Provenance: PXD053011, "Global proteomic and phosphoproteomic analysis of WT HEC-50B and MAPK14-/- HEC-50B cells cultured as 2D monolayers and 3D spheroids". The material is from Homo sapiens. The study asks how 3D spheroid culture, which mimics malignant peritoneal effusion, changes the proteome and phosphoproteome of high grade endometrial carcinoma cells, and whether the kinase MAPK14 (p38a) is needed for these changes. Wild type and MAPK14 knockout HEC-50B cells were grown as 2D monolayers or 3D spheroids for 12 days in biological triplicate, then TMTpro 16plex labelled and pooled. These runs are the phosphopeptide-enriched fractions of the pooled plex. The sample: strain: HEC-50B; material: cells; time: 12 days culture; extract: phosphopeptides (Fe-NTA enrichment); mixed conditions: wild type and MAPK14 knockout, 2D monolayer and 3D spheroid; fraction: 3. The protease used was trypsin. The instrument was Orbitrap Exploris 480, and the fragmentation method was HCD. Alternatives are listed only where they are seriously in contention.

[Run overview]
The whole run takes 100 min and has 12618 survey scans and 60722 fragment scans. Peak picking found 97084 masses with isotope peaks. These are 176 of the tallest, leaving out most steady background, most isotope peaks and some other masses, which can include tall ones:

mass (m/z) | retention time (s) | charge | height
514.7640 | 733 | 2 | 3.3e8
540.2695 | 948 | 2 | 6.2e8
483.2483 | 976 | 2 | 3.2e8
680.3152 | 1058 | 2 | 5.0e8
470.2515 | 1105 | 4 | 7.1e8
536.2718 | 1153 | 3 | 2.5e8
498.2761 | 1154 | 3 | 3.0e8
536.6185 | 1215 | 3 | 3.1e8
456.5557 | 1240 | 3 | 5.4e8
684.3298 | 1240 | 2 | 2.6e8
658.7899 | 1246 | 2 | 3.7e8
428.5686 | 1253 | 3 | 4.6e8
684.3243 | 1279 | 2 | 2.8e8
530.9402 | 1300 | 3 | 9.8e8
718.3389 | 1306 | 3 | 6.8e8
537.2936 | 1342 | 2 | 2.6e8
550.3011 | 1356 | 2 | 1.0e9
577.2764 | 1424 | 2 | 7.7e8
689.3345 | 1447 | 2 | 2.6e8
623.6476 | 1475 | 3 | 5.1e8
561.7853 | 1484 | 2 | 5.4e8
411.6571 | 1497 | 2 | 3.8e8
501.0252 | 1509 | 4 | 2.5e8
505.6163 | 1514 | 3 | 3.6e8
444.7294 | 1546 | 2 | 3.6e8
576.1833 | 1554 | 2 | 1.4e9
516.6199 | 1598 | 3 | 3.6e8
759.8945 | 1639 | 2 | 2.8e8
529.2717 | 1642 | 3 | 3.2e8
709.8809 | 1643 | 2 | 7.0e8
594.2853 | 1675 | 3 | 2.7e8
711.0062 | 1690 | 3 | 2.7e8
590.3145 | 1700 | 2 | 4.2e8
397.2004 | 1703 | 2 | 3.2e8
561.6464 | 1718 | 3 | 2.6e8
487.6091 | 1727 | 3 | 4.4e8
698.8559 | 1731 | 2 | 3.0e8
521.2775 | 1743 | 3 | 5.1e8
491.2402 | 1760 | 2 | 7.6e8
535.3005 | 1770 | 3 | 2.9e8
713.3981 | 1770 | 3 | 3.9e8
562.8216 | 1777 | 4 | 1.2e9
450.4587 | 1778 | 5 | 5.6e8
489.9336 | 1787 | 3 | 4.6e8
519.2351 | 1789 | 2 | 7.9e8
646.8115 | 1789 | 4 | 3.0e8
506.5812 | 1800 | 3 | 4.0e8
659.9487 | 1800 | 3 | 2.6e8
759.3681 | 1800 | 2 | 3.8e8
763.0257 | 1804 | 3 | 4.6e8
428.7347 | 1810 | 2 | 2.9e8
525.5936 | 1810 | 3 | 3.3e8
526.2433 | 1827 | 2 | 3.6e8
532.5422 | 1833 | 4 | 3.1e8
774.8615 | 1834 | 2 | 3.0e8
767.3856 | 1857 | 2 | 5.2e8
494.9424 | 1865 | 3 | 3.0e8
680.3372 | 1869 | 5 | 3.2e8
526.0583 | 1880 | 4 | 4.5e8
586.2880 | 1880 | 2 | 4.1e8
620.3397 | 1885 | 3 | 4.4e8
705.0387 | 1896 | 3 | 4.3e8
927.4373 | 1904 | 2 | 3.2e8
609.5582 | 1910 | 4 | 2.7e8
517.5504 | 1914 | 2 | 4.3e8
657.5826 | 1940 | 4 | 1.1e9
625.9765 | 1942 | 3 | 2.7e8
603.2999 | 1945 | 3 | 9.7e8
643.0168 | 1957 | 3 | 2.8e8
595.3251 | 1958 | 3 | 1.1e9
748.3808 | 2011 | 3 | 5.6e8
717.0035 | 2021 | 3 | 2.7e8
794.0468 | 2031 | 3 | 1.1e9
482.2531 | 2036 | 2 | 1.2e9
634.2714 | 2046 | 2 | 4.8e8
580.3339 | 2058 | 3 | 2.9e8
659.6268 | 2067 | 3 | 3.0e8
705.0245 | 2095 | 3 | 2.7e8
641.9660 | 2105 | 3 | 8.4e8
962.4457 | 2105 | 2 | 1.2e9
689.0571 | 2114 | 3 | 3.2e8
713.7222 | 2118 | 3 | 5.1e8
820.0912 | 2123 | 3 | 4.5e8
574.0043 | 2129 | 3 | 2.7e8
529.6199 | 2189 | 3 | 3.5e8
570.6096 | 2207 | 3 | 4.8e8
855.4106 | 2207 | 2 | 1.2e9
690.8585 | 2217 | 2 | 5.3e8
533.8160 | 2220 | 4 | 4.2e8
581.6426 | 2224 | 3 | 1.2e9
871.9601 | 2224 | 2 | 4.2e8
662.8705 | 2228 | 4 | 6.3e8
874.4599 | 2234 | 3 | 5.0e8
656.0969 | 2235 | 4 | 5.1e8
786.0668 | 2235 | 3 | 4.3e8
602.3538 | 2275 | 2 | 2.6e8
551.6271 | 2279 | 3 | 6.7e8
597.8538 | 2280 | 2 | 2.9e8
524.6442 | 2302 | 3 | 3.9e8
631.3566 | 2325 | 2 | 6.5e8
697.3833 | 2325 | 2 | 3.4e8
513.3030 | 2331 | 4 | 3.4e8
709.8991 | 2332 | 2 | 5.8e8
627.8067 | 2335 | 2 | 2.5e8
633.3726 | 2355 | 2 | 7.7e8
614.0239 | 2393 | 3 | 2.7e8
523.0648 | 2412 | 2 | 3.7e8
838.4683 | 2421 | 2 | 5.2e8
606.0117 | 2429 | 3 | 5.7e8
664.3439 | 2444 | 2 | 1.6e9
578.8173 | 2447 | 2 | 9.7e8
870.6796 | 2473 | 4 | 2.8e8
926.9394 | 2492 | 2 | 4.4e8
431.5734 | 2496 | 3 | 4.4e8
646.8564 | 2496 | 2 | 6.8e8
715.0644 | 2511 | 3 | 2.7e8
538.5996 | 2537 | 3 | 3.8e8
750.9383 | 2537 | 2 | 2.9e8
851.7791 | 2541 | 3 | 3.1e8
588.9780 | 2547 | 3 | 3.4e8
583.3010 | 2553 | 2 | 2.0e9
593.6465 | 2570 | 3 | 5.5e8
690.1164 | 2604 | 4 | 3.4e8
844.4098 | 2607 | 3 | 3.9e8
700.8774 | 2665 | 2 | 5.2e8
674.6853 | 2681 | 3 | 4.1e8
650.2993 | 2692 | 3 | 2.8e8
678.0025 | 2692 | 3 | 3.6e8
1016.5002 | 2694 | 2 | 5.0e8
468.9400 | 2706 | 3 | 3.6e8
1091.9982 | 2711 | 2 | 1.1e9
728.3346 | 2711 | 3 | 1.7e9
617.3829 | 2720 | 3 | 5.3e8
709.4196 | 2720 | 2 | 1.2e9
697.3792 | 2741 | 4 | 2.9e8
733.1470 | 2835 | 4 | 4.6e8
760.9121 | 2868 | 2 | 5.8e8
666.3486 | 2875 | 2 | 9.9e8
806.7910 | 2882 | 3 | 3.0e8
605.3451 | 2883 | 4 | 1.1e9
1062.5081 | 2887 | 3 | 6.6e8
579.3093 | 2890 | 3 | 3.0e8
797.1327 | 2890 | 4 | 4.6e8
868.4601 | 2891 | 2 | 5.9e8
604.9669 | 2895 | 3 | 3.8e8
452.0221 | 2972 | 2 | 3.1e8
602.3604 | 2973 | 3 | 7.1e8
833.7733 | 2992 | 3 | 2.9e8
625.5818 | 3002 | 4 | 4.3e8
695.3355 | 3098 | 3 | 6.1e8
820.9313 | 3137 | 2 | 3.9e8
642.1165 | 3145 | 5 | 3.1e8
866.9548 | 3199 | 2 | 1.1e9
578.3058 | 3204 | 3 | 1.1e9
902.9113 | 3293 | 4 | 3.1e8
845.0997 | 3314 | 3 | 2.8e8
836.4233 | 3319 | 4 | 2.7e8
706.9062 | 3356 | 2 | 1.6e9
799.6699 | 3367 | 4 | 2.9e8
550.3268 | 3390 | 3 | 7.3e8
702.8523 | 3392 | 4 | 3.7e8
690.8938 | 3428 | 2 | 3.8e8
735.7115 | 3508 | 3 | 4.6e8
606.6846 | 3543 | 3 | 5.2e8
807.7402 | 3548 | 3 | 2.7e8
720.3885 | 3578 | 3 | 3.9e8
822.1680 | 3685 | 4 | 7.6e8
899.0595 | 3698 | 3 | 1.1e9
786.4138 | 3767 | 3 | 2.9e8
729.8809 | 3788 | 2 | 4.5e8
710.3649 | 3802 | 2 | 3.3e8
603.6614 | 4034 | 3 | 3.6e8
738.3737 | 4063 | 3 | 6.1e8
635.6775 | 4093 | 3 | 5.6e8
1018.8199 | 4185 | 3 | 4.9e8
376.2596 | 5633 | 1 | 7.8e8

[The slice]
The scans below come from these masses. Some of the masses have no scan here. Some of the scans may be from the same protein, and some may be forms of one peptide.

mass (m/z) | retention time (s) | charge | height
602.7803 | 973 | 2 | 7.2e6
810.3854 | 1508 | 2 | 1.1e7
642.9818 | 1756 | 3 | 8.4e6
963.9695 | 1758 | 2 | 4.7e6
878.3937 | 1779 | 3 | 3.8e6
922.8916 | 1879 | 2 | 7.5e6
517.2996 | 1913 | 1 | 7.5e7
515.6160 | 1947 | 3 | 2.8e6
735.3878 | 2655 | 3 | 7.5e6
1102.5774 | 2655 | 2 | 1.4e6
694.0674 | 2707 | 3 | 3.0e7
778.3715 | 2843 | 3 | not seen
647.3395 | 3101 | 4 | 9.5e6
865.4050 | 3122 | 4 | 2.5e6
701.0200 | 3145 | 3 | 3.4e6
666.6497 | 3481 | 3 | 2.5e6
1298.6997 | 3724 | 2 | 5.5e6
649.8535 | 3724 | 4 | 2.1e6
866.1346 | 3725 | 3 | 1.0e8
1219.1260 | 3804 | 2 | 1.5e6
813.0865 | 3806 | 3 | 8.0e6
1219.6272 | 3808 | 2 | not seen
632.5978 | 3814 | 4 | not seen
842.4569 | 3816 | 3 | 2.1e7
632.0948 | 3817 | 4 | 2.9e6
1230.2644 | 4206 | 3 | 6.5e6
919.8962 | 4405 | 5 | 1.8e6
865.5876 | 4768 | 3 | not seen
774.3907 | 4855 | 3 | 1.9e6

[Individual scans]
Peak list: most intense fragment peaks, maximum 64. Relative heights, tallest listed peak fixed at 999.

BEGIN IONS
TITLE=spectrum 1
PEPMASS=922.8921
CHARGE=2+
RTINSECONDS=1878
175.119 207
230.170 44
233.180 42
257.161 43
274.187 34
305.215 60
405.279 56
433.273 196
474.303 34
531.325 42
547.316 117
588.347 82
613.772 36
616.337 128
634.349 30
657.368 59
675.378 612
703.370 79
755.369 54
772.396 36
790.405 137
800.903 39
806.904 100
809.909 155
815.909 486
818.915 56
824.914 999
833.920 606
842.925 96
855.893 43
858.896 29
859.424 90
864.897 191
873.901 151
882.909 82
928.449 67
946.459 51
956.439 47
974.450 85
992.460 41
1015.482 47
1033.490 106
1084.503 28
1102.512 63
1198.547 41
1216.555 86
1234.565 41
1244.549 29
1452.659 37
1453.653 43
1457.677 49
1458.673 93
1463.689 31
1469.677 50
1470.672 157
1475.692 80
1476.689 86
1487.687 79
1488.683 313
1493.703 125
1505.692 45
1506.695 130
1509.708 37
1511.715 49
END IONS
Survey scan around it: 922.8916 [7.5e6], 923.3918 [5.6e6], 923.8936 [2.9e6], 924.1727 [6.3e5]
Interpretation: (tmtpro)-QNS(ph)SSS(ph)DSGGSIVR
Match confidence: 0.55
Could also be: (tmtpro)-QNS(ph)SSSDS(ph)GGSIVR (0.20); (tmtpro)-QNSS(ph)SS(ph)DSGGSIVR (0.10)
The site of the modification is ambiguous.
Assigned peaks (best match): 675.378 y7; 175.119 y1; 433.273 b1; 873.901 prec-H3PO4^2+; 790.405 y8; 616.337 b3-H3PO4; 547.316 b2; 1033.490 y11-H3PO4; 859.424 y9-H3PO4; 588.347 y6; 703.370 b4-H3PO4; 305.215 whole tag; 657.368 y7-H2O; 405.279 a1; 946.459 y10-H3PO4; 257.161 y2-NH3; 531.325 y5; 772.396 y8-H2O; 474.303 y4; 274.187 y2

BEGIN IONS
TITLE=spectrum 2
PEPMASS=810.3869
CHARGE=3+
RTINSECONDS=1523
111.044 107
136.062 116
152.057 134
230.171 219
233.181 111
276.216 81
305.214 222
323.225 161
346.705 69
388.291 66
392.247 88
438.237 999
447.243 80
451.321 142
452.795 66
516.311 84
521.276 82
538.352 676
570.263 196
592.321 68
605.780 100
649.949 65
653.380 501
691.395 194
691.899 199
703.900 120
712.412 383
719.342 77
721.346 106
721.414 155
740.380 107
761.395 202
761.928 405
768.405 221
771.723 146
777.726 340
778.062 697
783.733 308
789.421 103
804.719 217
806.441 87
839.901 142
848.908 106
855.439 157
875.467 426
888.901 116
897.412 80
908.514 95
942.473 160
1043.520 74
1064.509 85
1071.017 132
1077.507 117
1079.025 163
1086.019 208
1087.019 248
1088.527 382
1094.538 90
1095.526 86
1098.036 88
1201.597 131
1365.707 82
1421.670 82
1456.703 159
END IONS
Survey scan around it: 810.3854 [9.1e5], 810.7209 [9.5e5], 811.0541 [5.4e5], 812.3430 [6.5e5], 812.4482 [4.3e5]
Interpretation: (tmtpro)-SSGRNSPSAAST(ph)SSN(deam)DSK(tmtpro)
Match confidence: 0.75
Assigned peaks: 438.237 b6-H2O^2+; 778.062 prec-H3PO4^3+ isotope; 538.352 y2; 653.380 y3; 875.467 b6-H2O; 777.726 prec-H3PO4^3+; 305.214 whole tag; 768.405 y4; 804.719 prec-NH3^3+; 942.473 y6; 855.439 y5; 451.321 y1; 839.901 b15-H3PO4^2+; 789.421 b5-NH3; 392.247 b1; 806.441 b5; 447.243 b6^2+; 897.412 b16-H3PO4^2+; 346.705 b4^2+

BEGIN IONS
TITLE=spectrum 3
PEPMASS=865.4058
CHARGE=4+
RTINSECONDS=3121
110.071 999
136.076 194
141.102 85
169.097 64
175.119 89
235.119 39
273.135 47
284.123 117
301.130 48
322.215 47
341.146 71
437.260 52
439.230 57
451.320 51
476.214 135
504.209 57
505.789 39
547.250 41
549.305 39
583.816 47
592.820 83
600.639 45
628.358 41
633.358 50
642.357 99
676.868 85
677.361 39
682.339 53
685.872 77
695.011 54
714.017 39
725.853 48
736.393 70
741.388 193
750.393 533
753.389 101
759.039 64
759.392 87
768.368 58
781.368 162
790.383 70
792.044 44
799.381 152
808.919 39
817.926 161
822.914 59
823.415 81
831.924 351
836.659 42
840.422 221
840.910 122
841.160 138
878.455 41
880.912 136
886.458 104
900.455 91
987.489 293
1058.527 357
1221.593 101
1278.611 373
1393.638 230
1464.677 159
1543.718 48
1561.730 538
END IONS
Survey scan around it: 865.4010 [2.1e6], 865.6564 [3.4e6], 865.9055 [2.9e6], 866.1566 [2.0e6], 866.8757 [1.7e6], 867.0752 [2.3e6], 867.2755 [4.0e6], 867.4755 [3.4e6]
Interpretation: (tmtpro)-RLS(ph)TEHSSVSEYHPADGYAFSSNIYTR
Match confidence: 0.95
Could also be: (tmtpro)-RLST(ph)EHSSVSEYHPADGYAFSSNIYTR (0.05)
The site of the modification is ambiguous.
Assigned peaks (best match): 110.071 Imm-H; 1561.730 y14; 750.393 b11-H3PO4^2+; 1278.611 y11; 1058.527 y9; 831.924 b12-H3PO4^2+; 987.489 y8; 1393.638 y12; 840.422 y7; 136.076 Imm-Y; 781.368 y14^2+; 1464.677 y13; 799.381 b11^2+; 841.160 prec-H3PO4^4+ isotope; 880.912 b12^2+; 840.910 prec-H3PO4^4+; 284.123 internal PAD; 1221.593 y10; 753.389 y6; 642.357 b9-H3PO4^2+; 900.455 b13-H3PO4^2+; 175.119 y1; 141.102 internal PA-CO; 592.820 b8-H3PO4^2+; 685.872 b10-H3PO4^2+; 341.146 internal PADG; 790.383 b11-H2O^2+; 169.097 internal PA; 504.209 internal PADGY; 439.230 y3; 682.339 b9-H2O^2+; 437.260 b5-H3PO4^2+; 301.130 internal YH; 1543.718 y14-H2O; 725.853 b10-H2O^2+; 273.135 internal YH-CO; 322.215 b3-H3PO4^2+; 235.119 internal HP; 549.305 b7-H3PO4^2+; 505.789 b6-H3PO4^2+

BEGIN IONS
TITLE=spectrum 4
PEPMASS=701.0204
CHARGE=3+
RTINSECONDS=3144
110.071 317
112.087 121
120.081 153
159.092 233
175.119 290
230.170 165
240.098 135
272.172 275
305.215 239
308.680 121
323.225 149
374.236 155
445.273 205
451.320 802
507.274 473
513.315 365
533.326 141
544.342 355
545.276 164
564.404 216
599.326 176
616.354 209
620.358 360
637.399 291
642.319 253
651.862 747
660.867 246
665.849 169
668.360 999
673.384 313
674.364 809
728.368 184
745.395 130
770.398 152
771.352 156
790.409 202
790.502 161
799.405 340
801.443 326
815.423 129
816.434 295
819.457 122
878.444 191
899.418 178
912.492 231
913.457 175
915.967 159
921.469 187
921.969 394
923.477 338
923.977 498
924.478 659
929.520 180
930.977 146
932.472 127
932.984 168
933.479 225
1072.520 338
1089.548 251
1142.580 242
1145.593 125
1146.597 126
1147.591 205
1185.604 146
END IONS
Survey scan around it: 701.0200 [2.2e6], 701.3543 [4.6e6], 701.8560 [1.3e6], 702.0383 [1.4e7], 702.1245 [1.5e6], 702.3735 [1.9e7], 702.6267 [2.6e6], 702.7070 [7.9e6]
Interpretation: (tmtpro)-S(ph)AVEQLC(cam)LAESTRPR
Match confidence: 0.99
Assigned peaks: 668.360 prec-H3PO4^3+; 544.342 b3-H3PO4; 799.405 y7-NH3; 1072.520 y9-NH3; 801.443 b5-H3PO4; 673.384 b4-H3PO4; 816.434 y7; 175.119 y1; 272.172 y2; 642.319 b3; 1089.548 y9; 305.215 whole tag; 912.492 y8-NH3; 616.354 y5; 445.273 b2-H3PO4; 728.368 y6-NH3; 929.520 y8; 899.418 b5; 599.326 y5-NH3; 665.849 y11^2+; 545.276 y9^2+; 1185.604 y10-NH3; 745.395 y6; 815.423 y14^2+; 112.087 Imm-R-NH3; 308.680 y5^2+

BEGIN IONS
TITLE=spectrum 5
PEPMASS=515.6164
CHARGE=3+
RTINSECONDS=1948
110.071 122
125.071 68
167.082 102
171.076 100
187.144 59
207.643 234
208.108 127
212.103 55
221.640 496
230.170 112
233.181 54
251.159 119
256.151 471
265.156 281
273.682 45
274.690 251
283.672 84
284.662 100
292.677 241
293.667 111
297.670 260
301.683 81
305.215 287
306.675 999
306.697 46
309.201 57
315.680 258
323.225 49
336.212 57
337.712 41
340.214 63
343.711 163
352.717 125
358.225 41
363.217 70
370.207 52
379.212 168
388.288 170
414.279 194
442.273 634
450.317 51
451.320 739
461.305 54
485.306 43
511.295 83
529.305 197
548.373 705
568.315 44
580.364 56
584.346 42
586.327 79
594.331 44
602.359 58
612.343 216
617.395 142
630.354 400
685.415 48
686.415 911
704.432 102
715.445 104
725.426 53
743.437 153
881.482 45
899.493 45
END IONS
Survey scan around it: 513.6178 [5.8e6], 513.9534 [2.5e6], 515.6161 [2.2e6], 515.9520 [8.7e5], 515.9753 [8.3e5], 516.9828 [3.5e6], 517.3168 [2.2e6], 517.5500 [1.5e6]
Interpretation: (tmtpro)-HSTLSS(ph)PK(tmtpro)
Match confidence: 0.98
Assigned peaks: 306.675 b3-H2O^2+; 451.320 y1; 548.373 y2; 442.273 b1; 221.640 b1^2+; 256.151 b2-H2O^2+; 630.354 b3; 305.215 whole tag; 265.156 b2^2+; 315.680 b3^2+; 274.690 y2^2+; 612.343 b3-H2O; 529.305 b2; 414.279 a1; 743.437 b4; 617.395 y3-H3PO4; 352.717 y4-H3PO4^2+; 110.071 Imm-H; 715.445 a4; 704.432 y4-H3PO4; 511.295 b2-H2O; 363.217 b4-H2O^2+; 602.359 a3; 309.201 y3-H3PO4^2+; 725.426 b4-H2O; 899.493 b6-H3PO4

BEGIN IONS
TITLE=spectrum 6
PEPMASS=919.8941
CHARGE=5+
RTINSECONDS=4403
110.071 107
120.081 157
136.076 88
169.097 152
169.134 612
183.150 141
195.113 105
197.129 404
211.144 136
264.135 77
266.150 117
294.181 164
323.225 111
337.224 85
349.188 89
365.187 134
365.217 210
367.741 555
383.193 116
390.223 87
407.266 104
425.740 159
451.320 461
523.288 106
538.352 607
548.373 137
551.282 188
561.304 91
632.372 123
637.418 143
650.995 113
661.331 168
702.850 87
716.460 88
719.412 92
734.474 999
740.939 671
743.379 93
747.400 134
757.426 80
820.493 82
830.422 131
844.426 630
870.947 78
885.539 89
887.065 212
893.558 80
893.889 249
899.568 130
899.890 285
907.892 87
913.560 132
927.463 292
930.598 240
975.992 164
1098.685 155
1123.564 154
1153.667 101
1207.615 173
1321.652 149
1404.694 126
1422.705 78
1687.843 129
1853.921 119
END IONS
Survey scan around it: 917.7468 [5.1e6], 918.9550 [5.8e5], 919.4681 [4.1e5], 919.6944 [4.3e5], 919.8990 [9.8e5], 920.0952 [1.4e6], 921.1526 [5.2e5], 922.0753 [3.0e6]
Interpretation: (tmtpro)-MEYGPRPADTPPAPS(ph)PPPTPAPVPVPLPPSTPAPVPVSK(tmtpro) with an M+1 precursor
Match confidence: 0.90
Assigned peaks: 734.474 y4; 740.939 y12^2+; 844.426 b13^2+; 169.134 internal PV-CO; 538.352 y2; 367.741 y4^2+; 451.320 y1; 197.129 internal PV; 927.463 b15-H3PO4^2+; 930.598 y6; 365.217 internal PAPV; 551.282 internal PPSTPA; 1207.615 b21-H3PO4^2+; 661.331 b9^2+; 294.181 internal PVP; 975.992 b16-H3PO4^2+; 1098.685 y8; 1123.564 b19-H3PO4^2+; 169.097 internal PA; 1321.652 b9; 637.418 y3; 183.150 internal PL-CO; 211.144 internal PL; 1687.843 b13; 1404.694 b10-H2O; 1853.921 b15-H3PO4; 266.150 internal PPA; 383.193 internal PPST; 195.113 internal PP; 407.266 internal PVPL; 561.304 internal PPPTPA; 136.076 Imm-Y; 716.460 y4-H2O; 702.850 b10-H2O^2+; 1422.705 b10

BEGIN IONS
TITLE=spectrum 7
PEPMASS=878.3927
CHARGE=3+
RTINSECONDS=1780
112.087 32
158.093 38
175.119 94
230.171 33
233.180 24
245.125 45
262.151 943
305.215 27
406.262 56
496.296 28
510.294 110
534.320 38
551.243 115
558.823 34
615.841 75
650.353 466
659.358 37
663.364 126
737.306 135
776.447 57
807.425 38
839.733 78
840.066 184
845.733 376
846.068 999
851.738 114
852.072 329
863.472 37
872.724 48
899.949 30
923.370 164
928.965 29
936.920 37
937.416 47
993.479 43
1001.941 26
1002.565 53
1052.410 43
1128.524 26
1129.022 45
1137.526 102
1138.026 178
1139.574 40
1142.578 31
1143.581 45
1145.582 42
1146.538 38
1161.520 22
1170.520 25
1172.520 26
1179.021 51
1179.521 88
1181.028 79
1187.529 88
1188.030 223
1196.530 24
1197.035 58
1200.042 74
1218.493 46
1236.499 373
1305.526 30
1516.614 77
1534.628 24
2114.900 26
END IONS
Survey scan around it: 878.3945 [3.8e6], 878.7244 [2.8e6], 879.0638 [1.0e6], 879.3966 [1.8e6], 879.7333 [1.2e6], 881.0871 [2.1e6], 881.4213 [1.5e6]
Interpretation: (tmtpro)-TQEISRPNS(ph)PSEGEGESSDSR
Match confidence: 0.99
Assigned peaks: 846.068 prec-H3PO4^3+ isotope; 262.151 y2; 650.353 b9-H3PO4^2+; 845.733 prec-H3PO4^3+; 1236.499 y12; 1138.026 b19-H3PO4^2+ isotope; 923.370 y9; 737.306 y7; 663.364 b3; 551.243 y5; 510.294 b6^2+; 1137.526 b19-H3PO4^2+; 175.119 y1; 1516.614 y15-H3PO4; 615.841 b8^2+; 776.447 b4; 406.262 b1; 872.724 prec-NH3^3+; 937.416 y18-H3PO4^2+ isotope; 1218.493 y12-H2O; 245.125 y2-NH3; 1052.410 y10; 534.320 b2; 158.093 y1-NH3; 936.920 y18-H3PO4^2+; 863.472 b5; 558.823 b7^2+; 112.087 Imm-R-NH3; 1305.526 y13-H3PO4; 899.949 b14-H3PO4^2+; 305.215 whole tag

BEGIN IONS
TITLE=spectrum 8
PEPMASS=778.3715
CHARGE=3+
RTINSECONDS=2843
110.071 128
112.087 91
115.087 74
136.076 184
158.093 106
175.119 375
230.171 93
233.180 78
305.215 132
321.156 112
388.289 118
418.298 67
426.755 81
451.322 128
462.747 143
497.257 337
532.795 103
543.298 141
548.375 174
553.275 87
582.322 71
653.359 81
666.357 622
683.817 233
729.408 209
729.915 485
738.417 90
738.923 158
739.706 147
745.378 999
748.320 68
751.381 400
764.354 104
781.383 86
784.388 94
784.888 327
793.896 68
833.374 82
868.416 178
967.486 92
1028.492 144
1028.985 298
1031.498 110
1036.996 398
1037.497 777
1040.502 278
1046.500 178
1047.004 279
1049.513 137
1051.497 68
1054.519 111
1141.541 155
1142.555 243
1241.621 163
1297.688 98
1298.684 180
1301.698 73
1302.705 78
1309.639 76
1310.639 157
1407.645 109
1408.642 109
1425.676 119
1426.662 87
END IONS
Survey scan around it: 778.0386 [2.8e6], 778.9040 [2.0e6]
Interpretation: (tmtpro)-NYARDS(ph)VSSVSDISQYR with an M+2 precursor
Match confidence: 0.99
Assigned peaks: 1037.497 y9-NH3; 666.357 y5; 175.119 y1; 497.257 b6-H3PO4^2+; 784.888 b12-H3PO4^2+ isotope; 136.076 Imm-Y; 868.416 y7; 1310.639 y12-H3PO4 isotope; 1141.541 y10; 462.747 b5^2+; 305.215 whole tag; 321.156 y2-NH3; 1054.519 y9; 158.093 y1-NH3; 764.354 y6-NH3; 784.388 b12-H3PO4^2+; 967.486 y8; 112.087 Imm-R-NH3; 553.275 y4; 781.383 y6; 833.374 b12^2+; 653.359 b3; 1309.639 y12-H3PO4; 582.322 b2

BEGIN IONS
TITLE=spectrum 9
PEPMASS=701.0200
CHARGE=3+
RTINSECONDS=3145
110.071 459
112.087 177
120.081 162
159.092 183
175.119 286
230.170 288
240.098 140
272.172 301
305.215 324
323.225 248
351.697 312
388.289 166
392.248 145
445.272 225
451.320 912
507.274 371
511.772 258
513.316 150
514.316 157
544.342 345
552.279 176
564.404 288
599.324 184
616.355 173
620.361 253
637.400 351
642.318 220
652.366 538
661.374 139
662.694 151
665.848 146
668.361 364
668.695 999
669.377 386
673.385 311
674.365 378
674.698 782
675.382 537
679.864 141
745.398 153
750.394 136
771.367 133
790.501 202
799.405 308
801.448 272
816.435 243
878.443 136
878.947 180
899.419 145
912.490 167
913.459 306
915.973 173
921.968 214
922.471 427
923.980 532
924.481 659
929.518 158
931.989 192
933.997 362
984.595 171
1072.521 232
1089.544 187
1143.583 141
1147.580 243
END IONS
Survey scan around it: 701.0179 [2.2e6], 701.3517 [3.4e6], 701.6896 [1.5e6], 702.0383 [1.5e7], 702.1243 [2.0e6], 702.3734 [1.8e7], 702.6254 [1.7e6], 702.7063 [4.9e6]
The same precursor as scan 4 and at about the same time. The peaks in common include that scan's y1, y2, y5, y6, y7, y8, y9 and y11^2+.
Interpretation: (tmtpro)-S(ph)AVEQLC(cam)LAESTRPR
Match confidence: 0.99
Assigned peaks: 668.361 prec-H3PO4^3+; 544.342 b3-H3PO4; 305.215 whole tag; 673.385 b4-H3PO4; 799.405 y7-NH3; 272.172 y2; 175.119 y1; 801.448 b5-H3PO4; 816.435 y7; 1072.521 y9-NH3; 445.272 b2-H3PO4; 642.318 b3; 1089.544 y9; 599.324 y5-NH3; 112.087 Imm-R-NH3; 616.355 y5; 912.490 y8-NH3; 929.518 y8; 745.398 y6; 665.848 y11^2+; 899.419 b5; 771.367 b4

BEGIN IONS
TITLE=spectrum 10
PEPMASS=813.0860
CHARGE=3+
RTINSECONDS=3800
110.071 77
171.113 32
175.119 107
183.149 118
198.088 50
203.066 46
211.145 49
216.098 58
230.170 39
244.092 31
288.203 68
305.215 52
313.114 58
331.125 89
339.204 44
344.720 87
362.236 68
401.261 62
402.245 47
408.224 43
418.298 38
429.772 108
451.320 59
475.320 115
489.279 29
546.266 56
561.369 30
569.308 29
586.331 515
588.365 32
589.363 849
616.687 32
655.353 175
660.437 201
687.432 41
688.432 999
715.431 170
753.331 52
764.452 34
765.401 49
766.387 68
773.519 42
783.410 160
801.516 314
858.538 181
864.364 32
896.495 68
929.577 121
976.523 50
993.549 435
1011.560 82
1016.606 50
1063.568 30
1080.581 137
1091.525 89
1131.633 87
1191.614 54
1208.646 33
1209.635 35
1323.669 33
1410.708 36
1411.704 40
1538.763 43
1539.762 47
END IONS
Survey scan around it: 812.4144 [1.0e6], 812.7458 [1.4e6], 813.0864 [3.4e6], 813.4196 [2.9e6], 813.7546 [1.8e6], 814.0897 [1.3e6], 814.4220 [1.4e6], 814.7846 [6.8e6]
Interpretation: (tmtpro)-GLNVIGASDQSPLQS(ph)PSNLR
Match confidence: 0.99
Assigned peaks: 688.432 b4; 589.363 b3; 586.331 y5; 993.549 y9-H3PO4; 801.516 b5; 660.437 a4; 858.538 b6; 655.353 y6-H3PO4; 783.410 y7-H3PO4; 1080.581 y10-H3PO4; 929.577 b7; 183.149 internal PL-CO; 475.320 b2; 175.119 y1; 1091.525 y9; 331.125 internal SDQ; 1131.633 b9; 288.203 y2; 896.495 y8-H3PO4; 362.236 b1; 313.114 internal SDQ-H2O; 216.098 internal QS; 546.266 y9^2+; 305.215 whole tag; 753.331 y6; 1016.606 b8; 198.088 internal QS-H2O; 211.145 internal PL; 402.245 y3; 1539.762 y15-H3PO4 isotope; 203.066 internal SD; 339.204 internal PLQ; 1538.763 y15-H3PO4; 773.519 a5; 1411.704 y13-H3PO4 isotope; 1410.708 y13-H3PO4; 1323.669 y12-H3PO4; 1208.646 y11-H3PO4; 171.113 internal IG; 864.364 y7-NH3; 244.092 internal DQ; 561.369 a3; 569.308 y5-NH3; 489.279 y4

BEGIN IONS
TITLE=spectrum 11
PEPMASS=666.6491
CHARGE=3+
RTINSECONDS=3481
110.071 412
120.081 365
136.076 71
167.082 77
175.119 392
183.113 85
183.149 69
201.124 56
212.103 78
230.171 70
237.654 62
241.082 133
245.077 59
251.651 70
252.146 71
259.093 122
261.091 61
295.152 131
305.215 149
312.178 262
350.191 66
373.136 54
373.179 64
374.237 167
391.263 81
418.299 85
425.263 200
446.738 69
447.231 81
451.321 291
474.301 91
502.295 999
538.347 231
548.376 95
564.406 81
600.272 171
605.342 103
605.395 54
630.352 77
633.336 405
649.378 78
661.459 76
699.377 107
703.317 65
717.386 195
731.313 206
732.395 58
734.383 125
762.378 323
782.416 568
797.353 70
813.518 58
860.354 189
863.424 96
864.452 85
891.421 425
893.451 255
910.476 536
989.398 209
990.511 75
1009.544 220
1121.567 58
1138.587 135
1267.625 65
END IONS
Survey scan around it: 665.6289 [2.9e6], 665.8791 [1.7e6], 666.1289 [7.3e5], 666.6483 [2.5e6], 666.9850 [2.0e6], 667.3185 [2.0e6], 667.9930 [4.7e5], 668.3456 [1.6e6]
Interpretation: (tmtpro)-S(ph)QMEEVQDELIHR
Match confidence: 0.99
Assigned peaks: 502.295 b2-H3PO4; 782.416 y6; 910.476 y7; 891.421 b5-H3PO4; 110.071 Imm-H; 633.336 b3-H3PO4; 175.119 y1; 762.378 b4-H3PO4; 312.178 y2; 893.451 y7-NH3; 538.347 y4; 1009.544 y8; 989.398 b5; 731.313 b3; 425.263 y3; 860.354 b4; 600.272 b2; 305.215 whole tag; 1138.587 y9; 241.082 internal EE-H2O; 295.152 y2-NH3; 259.093 internal EE; 863.424 b12-H3PO4^2+; 447.231 y7-NH3^2+; 649.378 y5-H2O; 446.738 y7-H2O^2+; 703.317 a3; 1267.625 y10; 261.091 internal ME; 245.077 internal DE; 1121.567 y9-NH3; 373.136 internal QDE

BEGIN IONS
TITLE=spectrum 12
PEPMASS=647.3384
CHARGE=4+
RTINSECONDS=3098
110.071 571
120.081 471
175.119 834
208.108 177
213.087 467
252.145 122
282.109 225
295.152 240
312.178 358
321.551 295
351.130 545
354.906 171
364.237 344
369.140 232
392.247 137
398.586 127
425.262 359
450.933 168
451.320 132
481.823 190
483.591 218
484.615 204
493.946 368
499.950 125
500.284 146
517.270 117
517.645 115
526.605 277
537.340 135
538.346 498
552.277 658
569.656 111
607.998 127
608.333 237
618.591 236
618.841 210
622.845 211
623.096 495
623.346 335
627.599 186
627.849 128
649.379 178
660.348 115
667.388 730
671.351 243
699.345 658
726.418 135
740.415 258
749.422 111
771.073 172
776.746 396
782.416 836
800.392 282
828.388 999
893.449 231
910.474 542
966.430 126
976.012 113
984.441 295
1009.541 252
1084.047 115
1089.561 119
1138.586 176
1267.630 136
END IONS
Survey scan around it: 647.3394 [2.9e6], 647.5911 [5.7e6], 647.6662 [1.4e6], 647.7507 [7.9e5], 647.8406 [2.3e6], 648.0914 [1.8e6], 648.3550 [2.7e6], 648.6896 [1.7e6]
Relative to scan 11, this peptide measures about 588.40 Da heavier. The peaks in common include scan 11's y2, y3, y4, y6, y7, y8, y9 and y10.
Interpretation: (tmtpro)-RK(tmtpro)S(ph)QMEEVQDELIHR
Match confidence: 0.99
Assigned peaks: 782.416 y6; 175.119 y1; 667.388 y5; 110.071 Imm-H; 910.474 y7; 538.346 y4; 623.096 prec-H3PO4^4+ isotope; 425.262 y3; 312.178 y2; 364.237 internal LIH; 623.346 prec-H3PO4^4+ 2nd isotope; 526.605 b7^3+; 740.415 b7-H3PO4^2+; 1009.541 y8; 295.152 y2-NH3; 893.449 y7-NH3; 483.591 b6^3+; 622.845 prec-H3PO4^4+; 481.823 b3-H3PO4^2+; 649.379 y5-H2O; 1138.586 y9; 1267.630 y10; 976.012 b11-H3PO4^2+

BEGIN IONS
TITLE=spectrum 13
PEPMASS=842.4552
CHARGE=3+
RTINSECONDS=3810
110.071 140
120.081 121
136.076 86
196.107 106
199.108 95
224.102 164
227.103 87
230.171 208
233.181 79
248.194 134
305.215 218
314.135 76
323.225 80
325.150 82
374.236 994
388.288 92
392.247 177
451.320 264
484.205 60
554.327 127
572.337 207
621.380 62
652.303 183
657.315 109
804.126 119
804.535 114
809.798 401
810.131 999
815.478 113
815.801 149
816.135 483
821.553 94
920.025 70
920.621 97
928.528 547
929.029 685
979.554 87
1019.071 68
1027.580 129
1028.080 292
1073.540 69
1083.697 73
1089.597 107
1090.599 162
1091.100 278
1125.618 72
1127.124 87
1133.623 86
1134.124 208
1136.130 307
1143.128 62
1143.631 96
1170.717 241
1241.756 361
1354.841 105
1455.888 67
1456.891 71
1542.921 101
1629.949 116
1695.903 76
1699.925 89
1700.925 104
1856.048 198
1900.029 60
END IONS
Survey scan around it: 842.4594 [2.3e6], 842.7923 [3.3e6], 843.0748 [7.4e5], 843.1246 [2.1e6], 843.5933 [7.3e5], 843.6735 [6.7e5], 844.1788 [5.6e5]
Interpretation: (tmtpro)-S(ph)PTPESSTIASYVTLRK(tmtpro)
Match confidence: 0.90
Could also be: (tmtpro)-SPT(ph)PESSTIASYVTLRK(tmtpro) (0.10)
The site of the modification is ambiguous.
Assigned peaks (best match): 810.131 prec-H3PO4^3+ isotope; 929.029 y14^2+ isotope; 928.528 y14^2+; 809.798 prec-H3PO4^3+; 1241.756 y8; 1028.080 y16^2+ isotope; 451.320 y1; 1170.717 y7; 305.215 whole tag; 572.337 b3-H3PO4; 1856.048 y14; 652.303 b3-H2O; 1027.580 y16^2+; 1629.949 y12; 804.535 y4-NH3; 815.478 y12^2+; 1354.841 y9; 1542.921 y11; 920.621 y5; 821.553 y4; 136.076 Imm-Y; 314.135 internal PES; 1456.891 y10 isotope; 1073.540 b8-H3PO4; 1019.071 y16-NH3^2+; 1455.888 y10; 621.380 y8^2+

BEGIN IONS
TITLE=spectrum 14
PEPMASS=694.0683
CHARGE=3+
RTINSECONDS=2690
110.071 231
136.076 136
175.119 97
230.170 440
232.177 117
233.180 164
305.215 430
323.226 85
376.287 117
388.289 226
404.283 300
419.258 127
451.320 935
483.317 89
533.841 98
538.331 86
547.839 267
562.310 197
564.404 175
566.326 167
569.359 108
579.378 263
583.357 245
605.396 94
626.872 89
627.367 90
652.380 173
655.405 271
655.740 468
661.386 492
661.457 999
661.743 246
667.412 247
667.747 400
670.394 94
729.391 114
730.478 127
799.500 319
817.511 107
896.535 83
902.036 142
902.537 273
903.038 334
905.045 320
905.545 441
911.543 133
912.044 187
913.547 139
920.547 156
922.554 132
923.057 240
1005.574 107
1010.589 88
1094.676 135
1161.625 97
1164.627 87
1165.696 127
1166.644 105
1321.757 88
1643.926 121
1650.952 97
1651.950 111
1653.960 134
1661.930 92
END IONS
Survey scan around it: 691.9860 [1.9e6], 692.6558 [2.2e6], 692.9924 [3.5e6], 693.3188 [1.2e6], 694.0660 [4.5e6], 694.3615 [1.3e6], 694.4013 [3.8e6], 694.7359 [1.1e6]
Interpretation: (tmtpro)-VK(tmtpro)EEASS(ph)PLK(tmtpro)
Match confidence: 0.99
Assigned peaks: 661.457 y3; 451.320 y1; 661.386 b7-H3PO4^2+; 305.215 whole tag; 404.283 b1; 547.839 b4^2+; 583.357 b5^2+; 564.404 y2; 1094.676 b4; 1165.696 b5; 730.478 y4-H3PO4; 376.287 a1; 817.511 y5-H3PO4; 483.317 b3^2+; 626.872 b6^2+; 1321.757 b7-H3PO4

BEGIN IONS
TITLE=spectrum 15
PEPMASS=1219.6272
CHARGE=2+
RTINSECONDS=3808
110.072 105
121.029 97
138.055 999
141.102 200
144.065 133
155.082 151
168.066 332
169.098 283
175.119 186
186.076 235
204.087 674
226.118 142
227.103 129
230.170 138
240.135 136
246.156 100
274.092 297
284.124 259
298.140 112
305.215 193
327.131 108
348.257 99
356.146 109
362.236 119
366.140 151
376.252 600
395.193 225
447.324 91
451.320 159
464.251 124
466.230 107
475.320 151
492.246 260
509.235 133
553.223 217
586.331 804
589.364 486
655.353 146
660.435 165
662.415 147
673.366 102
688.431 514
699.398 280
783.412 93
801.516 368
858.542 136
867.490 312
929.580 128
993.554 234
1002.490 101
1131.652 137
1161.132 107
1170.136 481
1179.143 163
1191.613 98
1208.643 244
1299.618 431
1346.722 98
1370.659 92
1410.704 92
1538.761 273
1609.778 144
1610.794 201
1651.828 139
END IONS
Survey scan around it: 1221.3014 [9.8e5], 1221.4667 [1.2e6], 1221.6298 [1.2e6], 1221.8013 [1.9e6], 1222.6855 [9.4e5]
Interpretation: (tmtpro)-GLNVIGASDQSPLQS(ph)PSNLR with an M+1 precursor
Match confidence: 0.98
Assigned peaks: 586.331 y5; 688.431 b4; 589.364 b3; 1170.136 prec-H3PO4^2+; 801.516 b5; 1538.761 y15-H3PO4; 1208.643 y11-H3PO4; 993.554 y9-H3PO4; 305.215 whole tag; 175.119 y1; 660.435 a4; 475.320 b2; 655.353 y6-H3PO4; 1651.828 y16-H3PO4; 858.542 b6; 929.580 b7; 362.236 b1; 1346.722 b11; 783.412 y7-H3PO4; 1410.704 y13-H3PO4; 447.324 a2

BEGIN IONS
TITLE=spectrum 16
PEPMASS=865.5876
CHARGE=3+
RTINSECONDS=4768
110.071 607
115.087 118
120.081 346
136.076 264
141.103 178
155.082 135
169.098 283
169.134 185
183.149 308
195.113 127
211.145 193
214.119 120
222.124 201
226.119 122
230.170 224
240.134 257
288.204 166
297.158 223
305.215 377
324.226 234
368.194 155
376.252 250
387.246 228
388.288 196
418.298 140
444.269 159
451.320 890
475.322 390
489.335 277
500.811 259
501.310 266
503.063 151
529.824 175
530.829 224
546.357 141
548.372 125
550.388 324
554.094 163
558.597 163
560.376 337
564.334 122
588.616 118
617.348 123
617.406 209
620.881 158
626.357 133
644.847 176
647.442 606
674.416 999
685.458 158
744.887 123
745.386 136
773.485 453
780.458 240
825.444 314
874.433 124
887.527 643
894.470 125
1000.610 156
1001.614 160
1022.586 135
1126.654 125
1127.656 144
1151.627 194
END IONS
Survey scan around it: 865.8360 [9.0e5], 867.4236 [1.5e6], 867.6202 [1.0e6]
Interpretation: (tmtpro)-ALQRLVK(tmtpro)K(tmtpro)PVPK(tmtpro) with an M+1 precursor
Match confidence: 0.99
Assigned peaks: 451.320 y1; 647.442 y3; 773.485 b4; 305.215 whole tag; 489.335 b2; 376.252 b1; 324.226 y3^2+; 387.246 b4^2+; 548.372 y2

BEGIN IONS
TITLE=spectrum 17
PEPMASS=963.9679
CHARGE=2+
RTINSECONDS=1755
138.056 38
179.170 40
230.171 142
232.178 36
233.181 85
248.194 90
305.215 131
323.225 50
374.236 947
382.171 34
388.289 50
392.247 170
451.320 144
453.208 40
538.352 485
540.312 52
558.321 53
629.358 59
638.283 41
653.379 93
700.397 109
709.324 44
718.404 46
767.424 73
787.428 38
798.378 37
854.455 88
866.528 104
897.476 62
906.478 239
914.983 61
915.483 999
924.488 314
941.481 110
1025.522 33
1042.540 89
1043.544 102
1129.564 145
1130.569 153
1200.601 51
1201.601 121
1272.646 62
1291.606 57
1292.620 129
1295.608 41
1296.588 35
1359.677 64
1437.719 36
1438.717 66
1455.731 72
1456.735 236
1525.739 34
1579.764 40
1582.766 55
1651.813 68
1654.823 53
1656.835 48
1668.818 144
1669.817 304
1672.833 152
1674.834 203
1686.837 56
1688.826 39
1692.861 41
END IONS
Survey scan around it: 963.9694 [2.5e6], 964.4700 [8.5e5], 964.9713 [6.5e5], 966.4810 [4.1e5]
Interpretation: (tmtpro)-S(ph)PSAASTSSNDSK(tmtpro)
Match confidence: 0.98
Assigned peaks: 538.352 y2; 1130.569 y8 isotope; 1129.564 y8; 451.320 y1; 305.215 whole tag; 941.481 y6; 700.397 b5-H3PO4; 1043.544 y7 isotope; 653.379 y3; 1042.540 y7; 854.455 y5; 767.424 y4; 1455.731 y12; 1438.717 y12-NH3; 914.983 prec-H3PO4^2+; 629.358 b4-H3PO4; 1291.606 b11-H3PO4; 558.321 b3-H3PO4; 1200.601 y9; 709.324 b4-H2O; 638.283 b3-H2O; 787.428 b6-H3PO4; 798.378 b5; 1437.719 y12-H2O; 1025.522 y7-NH3

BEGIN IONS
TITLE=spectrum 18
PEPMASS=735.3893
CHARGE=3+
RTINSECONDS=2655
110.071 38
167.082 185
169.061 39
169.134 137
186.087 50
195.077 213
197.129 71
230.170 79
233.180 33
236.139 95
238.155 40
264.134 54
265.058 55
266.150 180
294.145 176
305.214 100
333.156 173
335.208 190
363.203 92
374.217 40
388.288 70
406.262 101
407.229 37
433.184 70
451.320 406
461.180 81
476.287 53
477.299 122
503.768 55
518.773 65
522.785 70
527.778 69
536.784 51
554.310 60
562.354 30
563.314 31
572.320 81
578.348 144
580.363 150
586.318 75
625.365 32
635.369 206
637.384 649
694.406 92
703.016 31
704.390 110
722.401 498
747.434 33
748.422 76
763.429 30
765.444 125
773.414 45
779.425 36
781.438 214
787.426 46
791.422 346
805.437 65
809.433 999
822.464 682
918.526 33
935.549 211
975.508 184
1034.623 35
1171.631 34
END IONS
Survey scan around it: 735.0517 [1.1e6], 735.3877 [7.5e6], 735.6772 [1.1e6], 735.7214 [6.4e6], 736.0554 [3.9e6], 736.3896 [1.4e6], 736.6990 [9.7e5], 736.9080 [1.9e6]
Interpretation: (tmtpro)-TATGSSPS(ph)PVLGQGEK(tmtpro)
Match confidence: 0.99
Assigned peaks: 809.433 b6; 822.464 y5; 637.384 y3; 722.401 b5; 451.320 y1; 791.422 b6-H2O; 781.438 a6; 935.549 y6; 635.369 b4; 975.508 b8-H3PO4; 580.363 y2; 578.348 b3; 169.134 internal PV-CO; 765.444 y4; 477.299 b2; 704.390 b5-H2O; 406.262 b1; 305.214 whole tag; 694.406 a5; 461.180 internal PS(ph)PV; 748.422 y4-NH3; 197.129 internal PV; 805.437 y5-NH3; 265.058 internal PS(ph); 186.087 internal GQ; 374.217 y4-H2O^2+; 1034.623 y7; 1171.631 b10-H3PO4; 918.526 y6-NH3; 747.434 y4-H2O; 562.354 y2-H2O

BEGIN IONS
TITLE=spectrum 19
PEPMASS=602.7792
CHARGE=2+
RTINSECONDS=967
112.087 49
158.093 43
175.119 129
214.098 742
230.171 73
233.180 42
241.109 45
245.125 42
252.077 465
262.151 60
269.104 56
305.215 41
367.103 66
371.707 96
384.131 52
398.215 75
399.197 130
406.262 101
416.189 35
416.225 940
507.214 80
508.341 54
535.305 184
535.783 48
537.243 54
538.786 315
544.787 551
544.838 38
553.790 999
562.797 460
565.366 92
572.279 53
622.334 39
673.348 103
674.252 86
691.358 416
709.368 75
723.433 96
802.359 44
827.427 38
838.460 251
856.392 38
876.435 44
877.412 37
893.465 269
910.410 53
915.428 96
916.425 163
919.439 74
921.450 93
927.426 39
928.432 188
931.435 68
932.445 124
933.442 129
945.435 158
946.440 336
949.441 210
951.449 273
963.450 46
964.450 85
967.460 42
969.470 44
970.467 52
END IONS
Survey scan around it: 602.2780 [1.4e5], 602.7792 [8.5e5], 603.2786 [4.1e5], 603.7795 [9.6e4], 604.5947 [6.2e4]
Interpretation: (tmtpro)-TESS(ph)PGSR
Match confidence: 0.98
Assigned peaks: 553.790 prec-H3PO4^2+; 416.225 y4; 691.358 b4-H3PO4; 535.305 b2; 399.197 y4-NH3; 175.119 y1; 406.262 b1; 398.215 y4-H2O; 262.151 y2; 572.279 y6-H3PO4; 112.087 Imm-R-NH3; 158.093 y1-NH3; 245.125 y2-NH3; 305.215 whole tag; 622.334 b3

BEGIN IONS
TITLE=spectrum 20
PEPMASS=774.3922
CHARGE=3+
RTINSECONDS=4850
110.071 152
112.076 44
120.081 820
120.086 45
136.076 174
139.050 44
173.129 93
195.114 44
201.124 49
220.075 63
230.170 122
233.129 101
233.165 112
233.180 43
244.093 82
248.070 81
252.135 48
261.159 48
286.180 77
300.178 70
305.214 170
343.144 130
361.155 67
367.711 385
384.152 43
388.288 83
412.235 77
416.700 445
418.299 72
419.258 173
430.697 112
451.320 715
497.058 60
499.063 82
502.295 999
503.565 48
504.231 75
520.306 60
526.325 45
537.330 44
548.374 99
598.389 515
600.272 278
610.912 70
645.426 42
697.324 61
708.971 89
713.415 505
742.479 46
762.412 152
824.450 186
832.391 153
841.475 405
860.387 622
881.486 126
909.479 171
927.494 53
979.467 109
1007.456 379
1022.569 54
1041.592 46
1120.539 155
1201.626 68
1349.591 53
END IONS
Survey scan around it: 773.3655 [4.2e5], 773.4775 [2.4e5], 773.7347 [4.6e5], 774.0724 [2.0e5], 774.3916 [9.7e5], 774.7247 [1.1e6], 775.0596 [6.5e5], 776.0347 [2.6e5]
Interpretation: (tmtpro)-NT(ph)PYFIC(cam)SIQDFK(tmtpro)
Match confidence: 0.99
Assigned peaks: 502.295 b2-H3PO4; 120.081 Imm-F; 451.320 y1; 860.387 b4; 598.389 y2; 713.415 y3; 841.475 y4; 1007.456 b5; 600.272 b2; 824.450 y4-NH3; 136.076 Imm-Y; 419.258 b1; 909.479 b5-H3PO4; 305.214 whole tag; 1120.539 b6; 832.391 a4; 762.412 b4-H3PO4; 343.144 internal IC(cam)S-H2O; 233.165 internal FI-CO; 979.467 a5; 173.129 internal SI-CO; 244.093 internal QD; 248.070 internal C(cam)S; 412.235 y4-H2O^2+; 1201.626 y7; 361.155 internal IC(cam)S; 220.075 internal C(cam)S-CO; 697.324 b3; 1022.569 b6-H3PO4; 1349.591 b8-H2O; 201.124 internal SI; 261.159 internal FI; 1041.592 y6

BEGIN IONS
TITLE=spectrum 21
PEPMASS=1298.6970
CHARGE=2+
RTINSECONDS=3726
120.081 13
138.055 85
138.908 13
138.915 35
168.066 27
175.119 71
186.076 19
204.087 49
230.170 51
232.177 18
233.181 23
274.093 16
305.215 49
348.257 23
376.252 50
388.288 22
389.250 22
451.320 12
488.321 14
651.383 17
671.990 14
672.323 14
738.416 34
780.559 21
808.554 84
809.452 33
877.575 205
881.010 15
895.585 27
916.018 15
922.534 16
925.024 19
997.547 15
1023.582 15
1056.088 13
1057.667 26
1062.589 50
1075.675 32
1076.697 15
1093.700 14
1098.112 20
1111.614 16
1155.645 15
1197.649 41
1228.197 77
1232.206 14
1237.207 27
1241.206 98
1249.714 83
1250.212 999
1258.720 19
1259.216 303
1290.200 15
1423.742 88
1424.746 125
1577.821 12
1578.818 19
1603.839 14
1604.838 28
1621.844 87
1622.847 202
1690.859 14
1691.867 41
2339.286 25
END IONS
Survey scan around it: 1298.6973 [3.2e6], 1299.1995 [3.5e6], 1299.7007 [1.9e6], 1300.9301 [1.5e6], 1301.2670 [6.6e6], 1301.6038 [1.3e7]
Interpretation: (tmtpro)-AK(tmtpro)S(ph)PTPESSTIASYVTLR
Match confidence: 0.95
Could also be: (tmtpro)-AK(tmtpro)SPT(ph)PESSTIASYVTLR (0.05)
The site of the modification is ambiguous.
Assigned peaks (best match): 877.575 b3-H3PO4; 1424.746 y13 isotope; 1423.742 y13; 1621.844 y15; 808.554 b2; 1249.714 prec-H3PO4^2+; 175.119 y1; 376.252 b1; 305.215 whole tag; 1197.649 y11; 738.416 y6; 809.452 y7; 1075.675 b5-H3PO4; 348.257 a1; 389.250 y3; 780.559 a2; 651.383 y5; 922.534 y8; 881.010 b12-H3PO4^2+; 1155.645 b5-H2O; 1023.582 y9; 488.321 y4; 1603.839 y15-H2O; 1690.859 y16-H3PO4

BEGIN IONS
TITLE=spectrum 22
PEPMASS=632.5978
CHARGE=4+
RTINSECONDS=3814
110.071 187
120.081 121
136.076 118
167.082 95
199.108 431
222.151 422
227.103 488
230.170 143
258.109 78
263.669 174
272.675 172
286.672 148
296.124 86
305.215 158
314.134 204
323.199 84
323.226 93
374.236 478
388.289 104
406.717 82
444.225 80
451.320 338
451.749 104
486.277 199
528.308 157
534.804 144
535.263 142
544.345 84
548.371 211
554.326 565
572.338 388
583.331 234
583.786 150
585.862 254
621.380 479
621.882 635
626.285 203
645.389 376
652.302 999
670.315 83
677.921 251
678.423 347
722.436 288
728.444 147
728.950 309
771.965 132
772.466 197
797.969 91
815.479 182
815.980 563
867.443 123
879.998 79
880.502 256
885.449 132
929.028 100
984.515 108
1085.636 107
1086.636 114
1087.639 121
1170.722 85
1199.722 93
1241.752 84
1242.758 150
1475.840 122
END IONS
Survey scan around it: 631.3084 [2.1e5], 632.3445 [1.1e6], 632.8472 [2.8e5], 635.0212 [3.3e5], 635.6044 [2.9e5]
Interpretation: (tmtpro)-S(ph)PTPESSTIASYVTLRK(tmtpro) with an M+2 precursor
Match confidence: 0.98
Assigned peaks: 652.302 b3-H2O; 621.882 y8^2+ isotope; 815.980 y12^2+ isotope; 621.380 y8^2+; 572.338 b3-H3PO4; 678.423 y9^2+ isotope; 451.320 y1; 728.950 y10^2+ isotope; 880.502 y13^2+ isotope; 585.862 y7^2+; 677.921 y9^2+; 314.134 internal PES; 772.466 y11^2+ isotope; 815.479 y12^2+; 305.215 whole tag; 1242.758 y8 isotope; 728.444 y10^2+; 771.965 y11^2+; 136.076 Imm-Y; 296.124 internal PES-H2O; 1170.722 y7; 1241.752 y8; 670.315 b3; 879.998 y13^2+

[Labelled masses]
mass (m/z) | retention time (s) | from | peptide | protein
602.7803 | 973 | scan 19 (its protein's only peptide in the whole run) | (tmtpro)-TESS(ph)PGSR | ETV3 (rests on one peptide)
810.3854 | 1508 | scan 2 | (tmtpro)-SSGRNSPSAAST(ph)SSN(deam)DSK(tmtpro) (uncertain) | RERE, if the peptide is right
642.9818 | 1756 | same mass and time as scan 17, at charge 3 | (tmtpro)-S(ph)PSAASTSSNDSK(tmtpro) | RERE
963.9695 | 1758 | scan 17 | (tmtpro)-S(ph)PSAASTSSNDSK(tmtpro) | RERE
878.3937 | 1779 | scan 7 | (tmtpro)-TQEISRPNS(ph)PSEGEGESSDSR | RERE
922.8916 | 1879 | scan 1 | (tmtpro)-QNS(ph)SSS(ph)DSGGSIVR (site uncertain) | EPS8
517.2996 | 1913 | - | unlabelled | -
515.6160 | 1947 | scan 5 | (tmtpro)-HSTLSS(ph)PK(tmtpro) | PLEKHA5
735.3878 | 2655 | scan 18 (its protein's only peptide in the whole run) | (tmtpro)-TATGSSPS(ph)PVLGQGEK(tmtpro) | ITSN1 (rests on one peptide)
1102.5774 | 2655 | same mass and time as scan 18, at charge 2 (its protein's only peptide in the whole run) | (tmtpro)-TATGSSPS(ph)PVLGQGEK(tmtpro) | ITSN1 (rests on one peptide)
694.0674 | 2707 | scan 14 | (tmtpro)-VK(tmtpro)EEASS(ph)PLK(tmtpro) | RERE
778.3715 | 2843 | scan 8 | (tmtpro)-NYARDS(ph)VSSVSDISQYR with an M+2 precursor | EPS8
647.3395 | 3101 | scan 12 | (tmtpro)-RK(tmtpro)S(ph)QMEEVQDELIHR | EPS8
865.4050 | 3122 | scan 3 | (tmtpro)-RLS(ph)TEHSSVSEYHPADGYAFSSNIYTR (site uncertain) | EPS8
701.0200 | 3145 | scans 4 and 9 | (tmtpro)-S(ph)AVEQLC(cam)LAESTRPR | PLEKHA5
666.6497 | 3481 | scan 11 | (tmtpro)-S(ph)QMEEVQDELIHR | EPS8
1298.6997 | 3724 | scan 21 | (tmtpro)-AK(tmtpro)S(ph)PTPESSTIASYVTLR (site uncertain) | PLEKHA5
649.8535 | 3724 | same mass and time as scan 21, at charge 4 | (tmtpro)-AK(tmtpro)S(ph)PTPESSTIASYVTLR (site uncertain) | PLEKHA5
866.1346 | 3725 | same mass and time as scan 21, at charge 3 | (tmtpro)-AK(tmtpro)S(ph)PTPESSTIASYVTLR (site uncertain) | PLEKHA5
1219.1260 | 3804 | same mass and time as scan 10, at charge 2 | (tmtpro)-GLNVIGASDQSPLQS(ph)PSNLR | PLEKHA5
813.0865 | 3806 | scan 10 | (tmtpro)-GLNVIGASDQSPLQS(ph)PSNLR | PLEKHA5
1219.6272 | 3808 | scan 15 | (tmtpro)-GLNVIGASDQSPLQS(ph)PSNLR with an M+1 precursor | PLEKHA5
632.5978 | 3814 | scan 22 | (tmtpro)-S(ph)PTPESSTIASYVTLRK(tmtpro) with an M+2 precursor | PLEKHA5
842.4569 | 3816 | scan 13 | (tmtpro)-S(ph)PTPESSTIASYVTLRK(tmtpro) (site uncertain) | PLEKHA5
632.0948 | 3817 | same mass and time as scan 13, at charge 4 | (tmtpro)-S(ph)PTPESSTIASYVTLRK(tmtpro) (site uncertain) | PLEKHA5
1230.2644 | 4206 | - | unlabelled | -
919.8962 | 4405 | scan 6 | (tmtpro)-MEYGPRPADTPPAPS(ph)PPPTPAPVPVPLPPSTPAPVPVSK(tmtpro) with an M+1 precursor | EPS8
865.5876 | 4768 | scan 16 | (tmtpro)-ALQRLVK(tmtpro)K(tmtpro)PVPK(tmtpro) with an M+1 precursor | RERE
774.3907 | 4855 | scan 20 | (tmtpro)-NT(ph)PYFIC(cam)SIQDFK(tmtpro) | RERE

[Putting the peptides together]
- Scans 1, 3, 6, 8, 11 and 12: 6 peptides of Epidermal growth factor receptor kinase substrate 8 (EPS8, Q12929). These scans cover residues 50-66, 474-500, 611-649, 657-670 and 683-697 of its 822 residues.
- Scans 4, 5, 9, 10, 13, 15, 21 and 22: 5 peptides of Pleckstrin homology domain-containing family A member 5 (PLEKHA5, Q9HAU0). These scans cover residues 521-528, 853-871, 885-899 and 923-942 of its 1116 residues.
- Scans 7, 14, 16, 17 and 20: 5 peptides of Arginine-glutamic acid dipeptide repeats protein (RERE, Q9P2R6). These scans cover residues 119-131, 379-390, 613-625, 636-645 and 671-691 of its 1566 residues. Scan 2 may belong here too.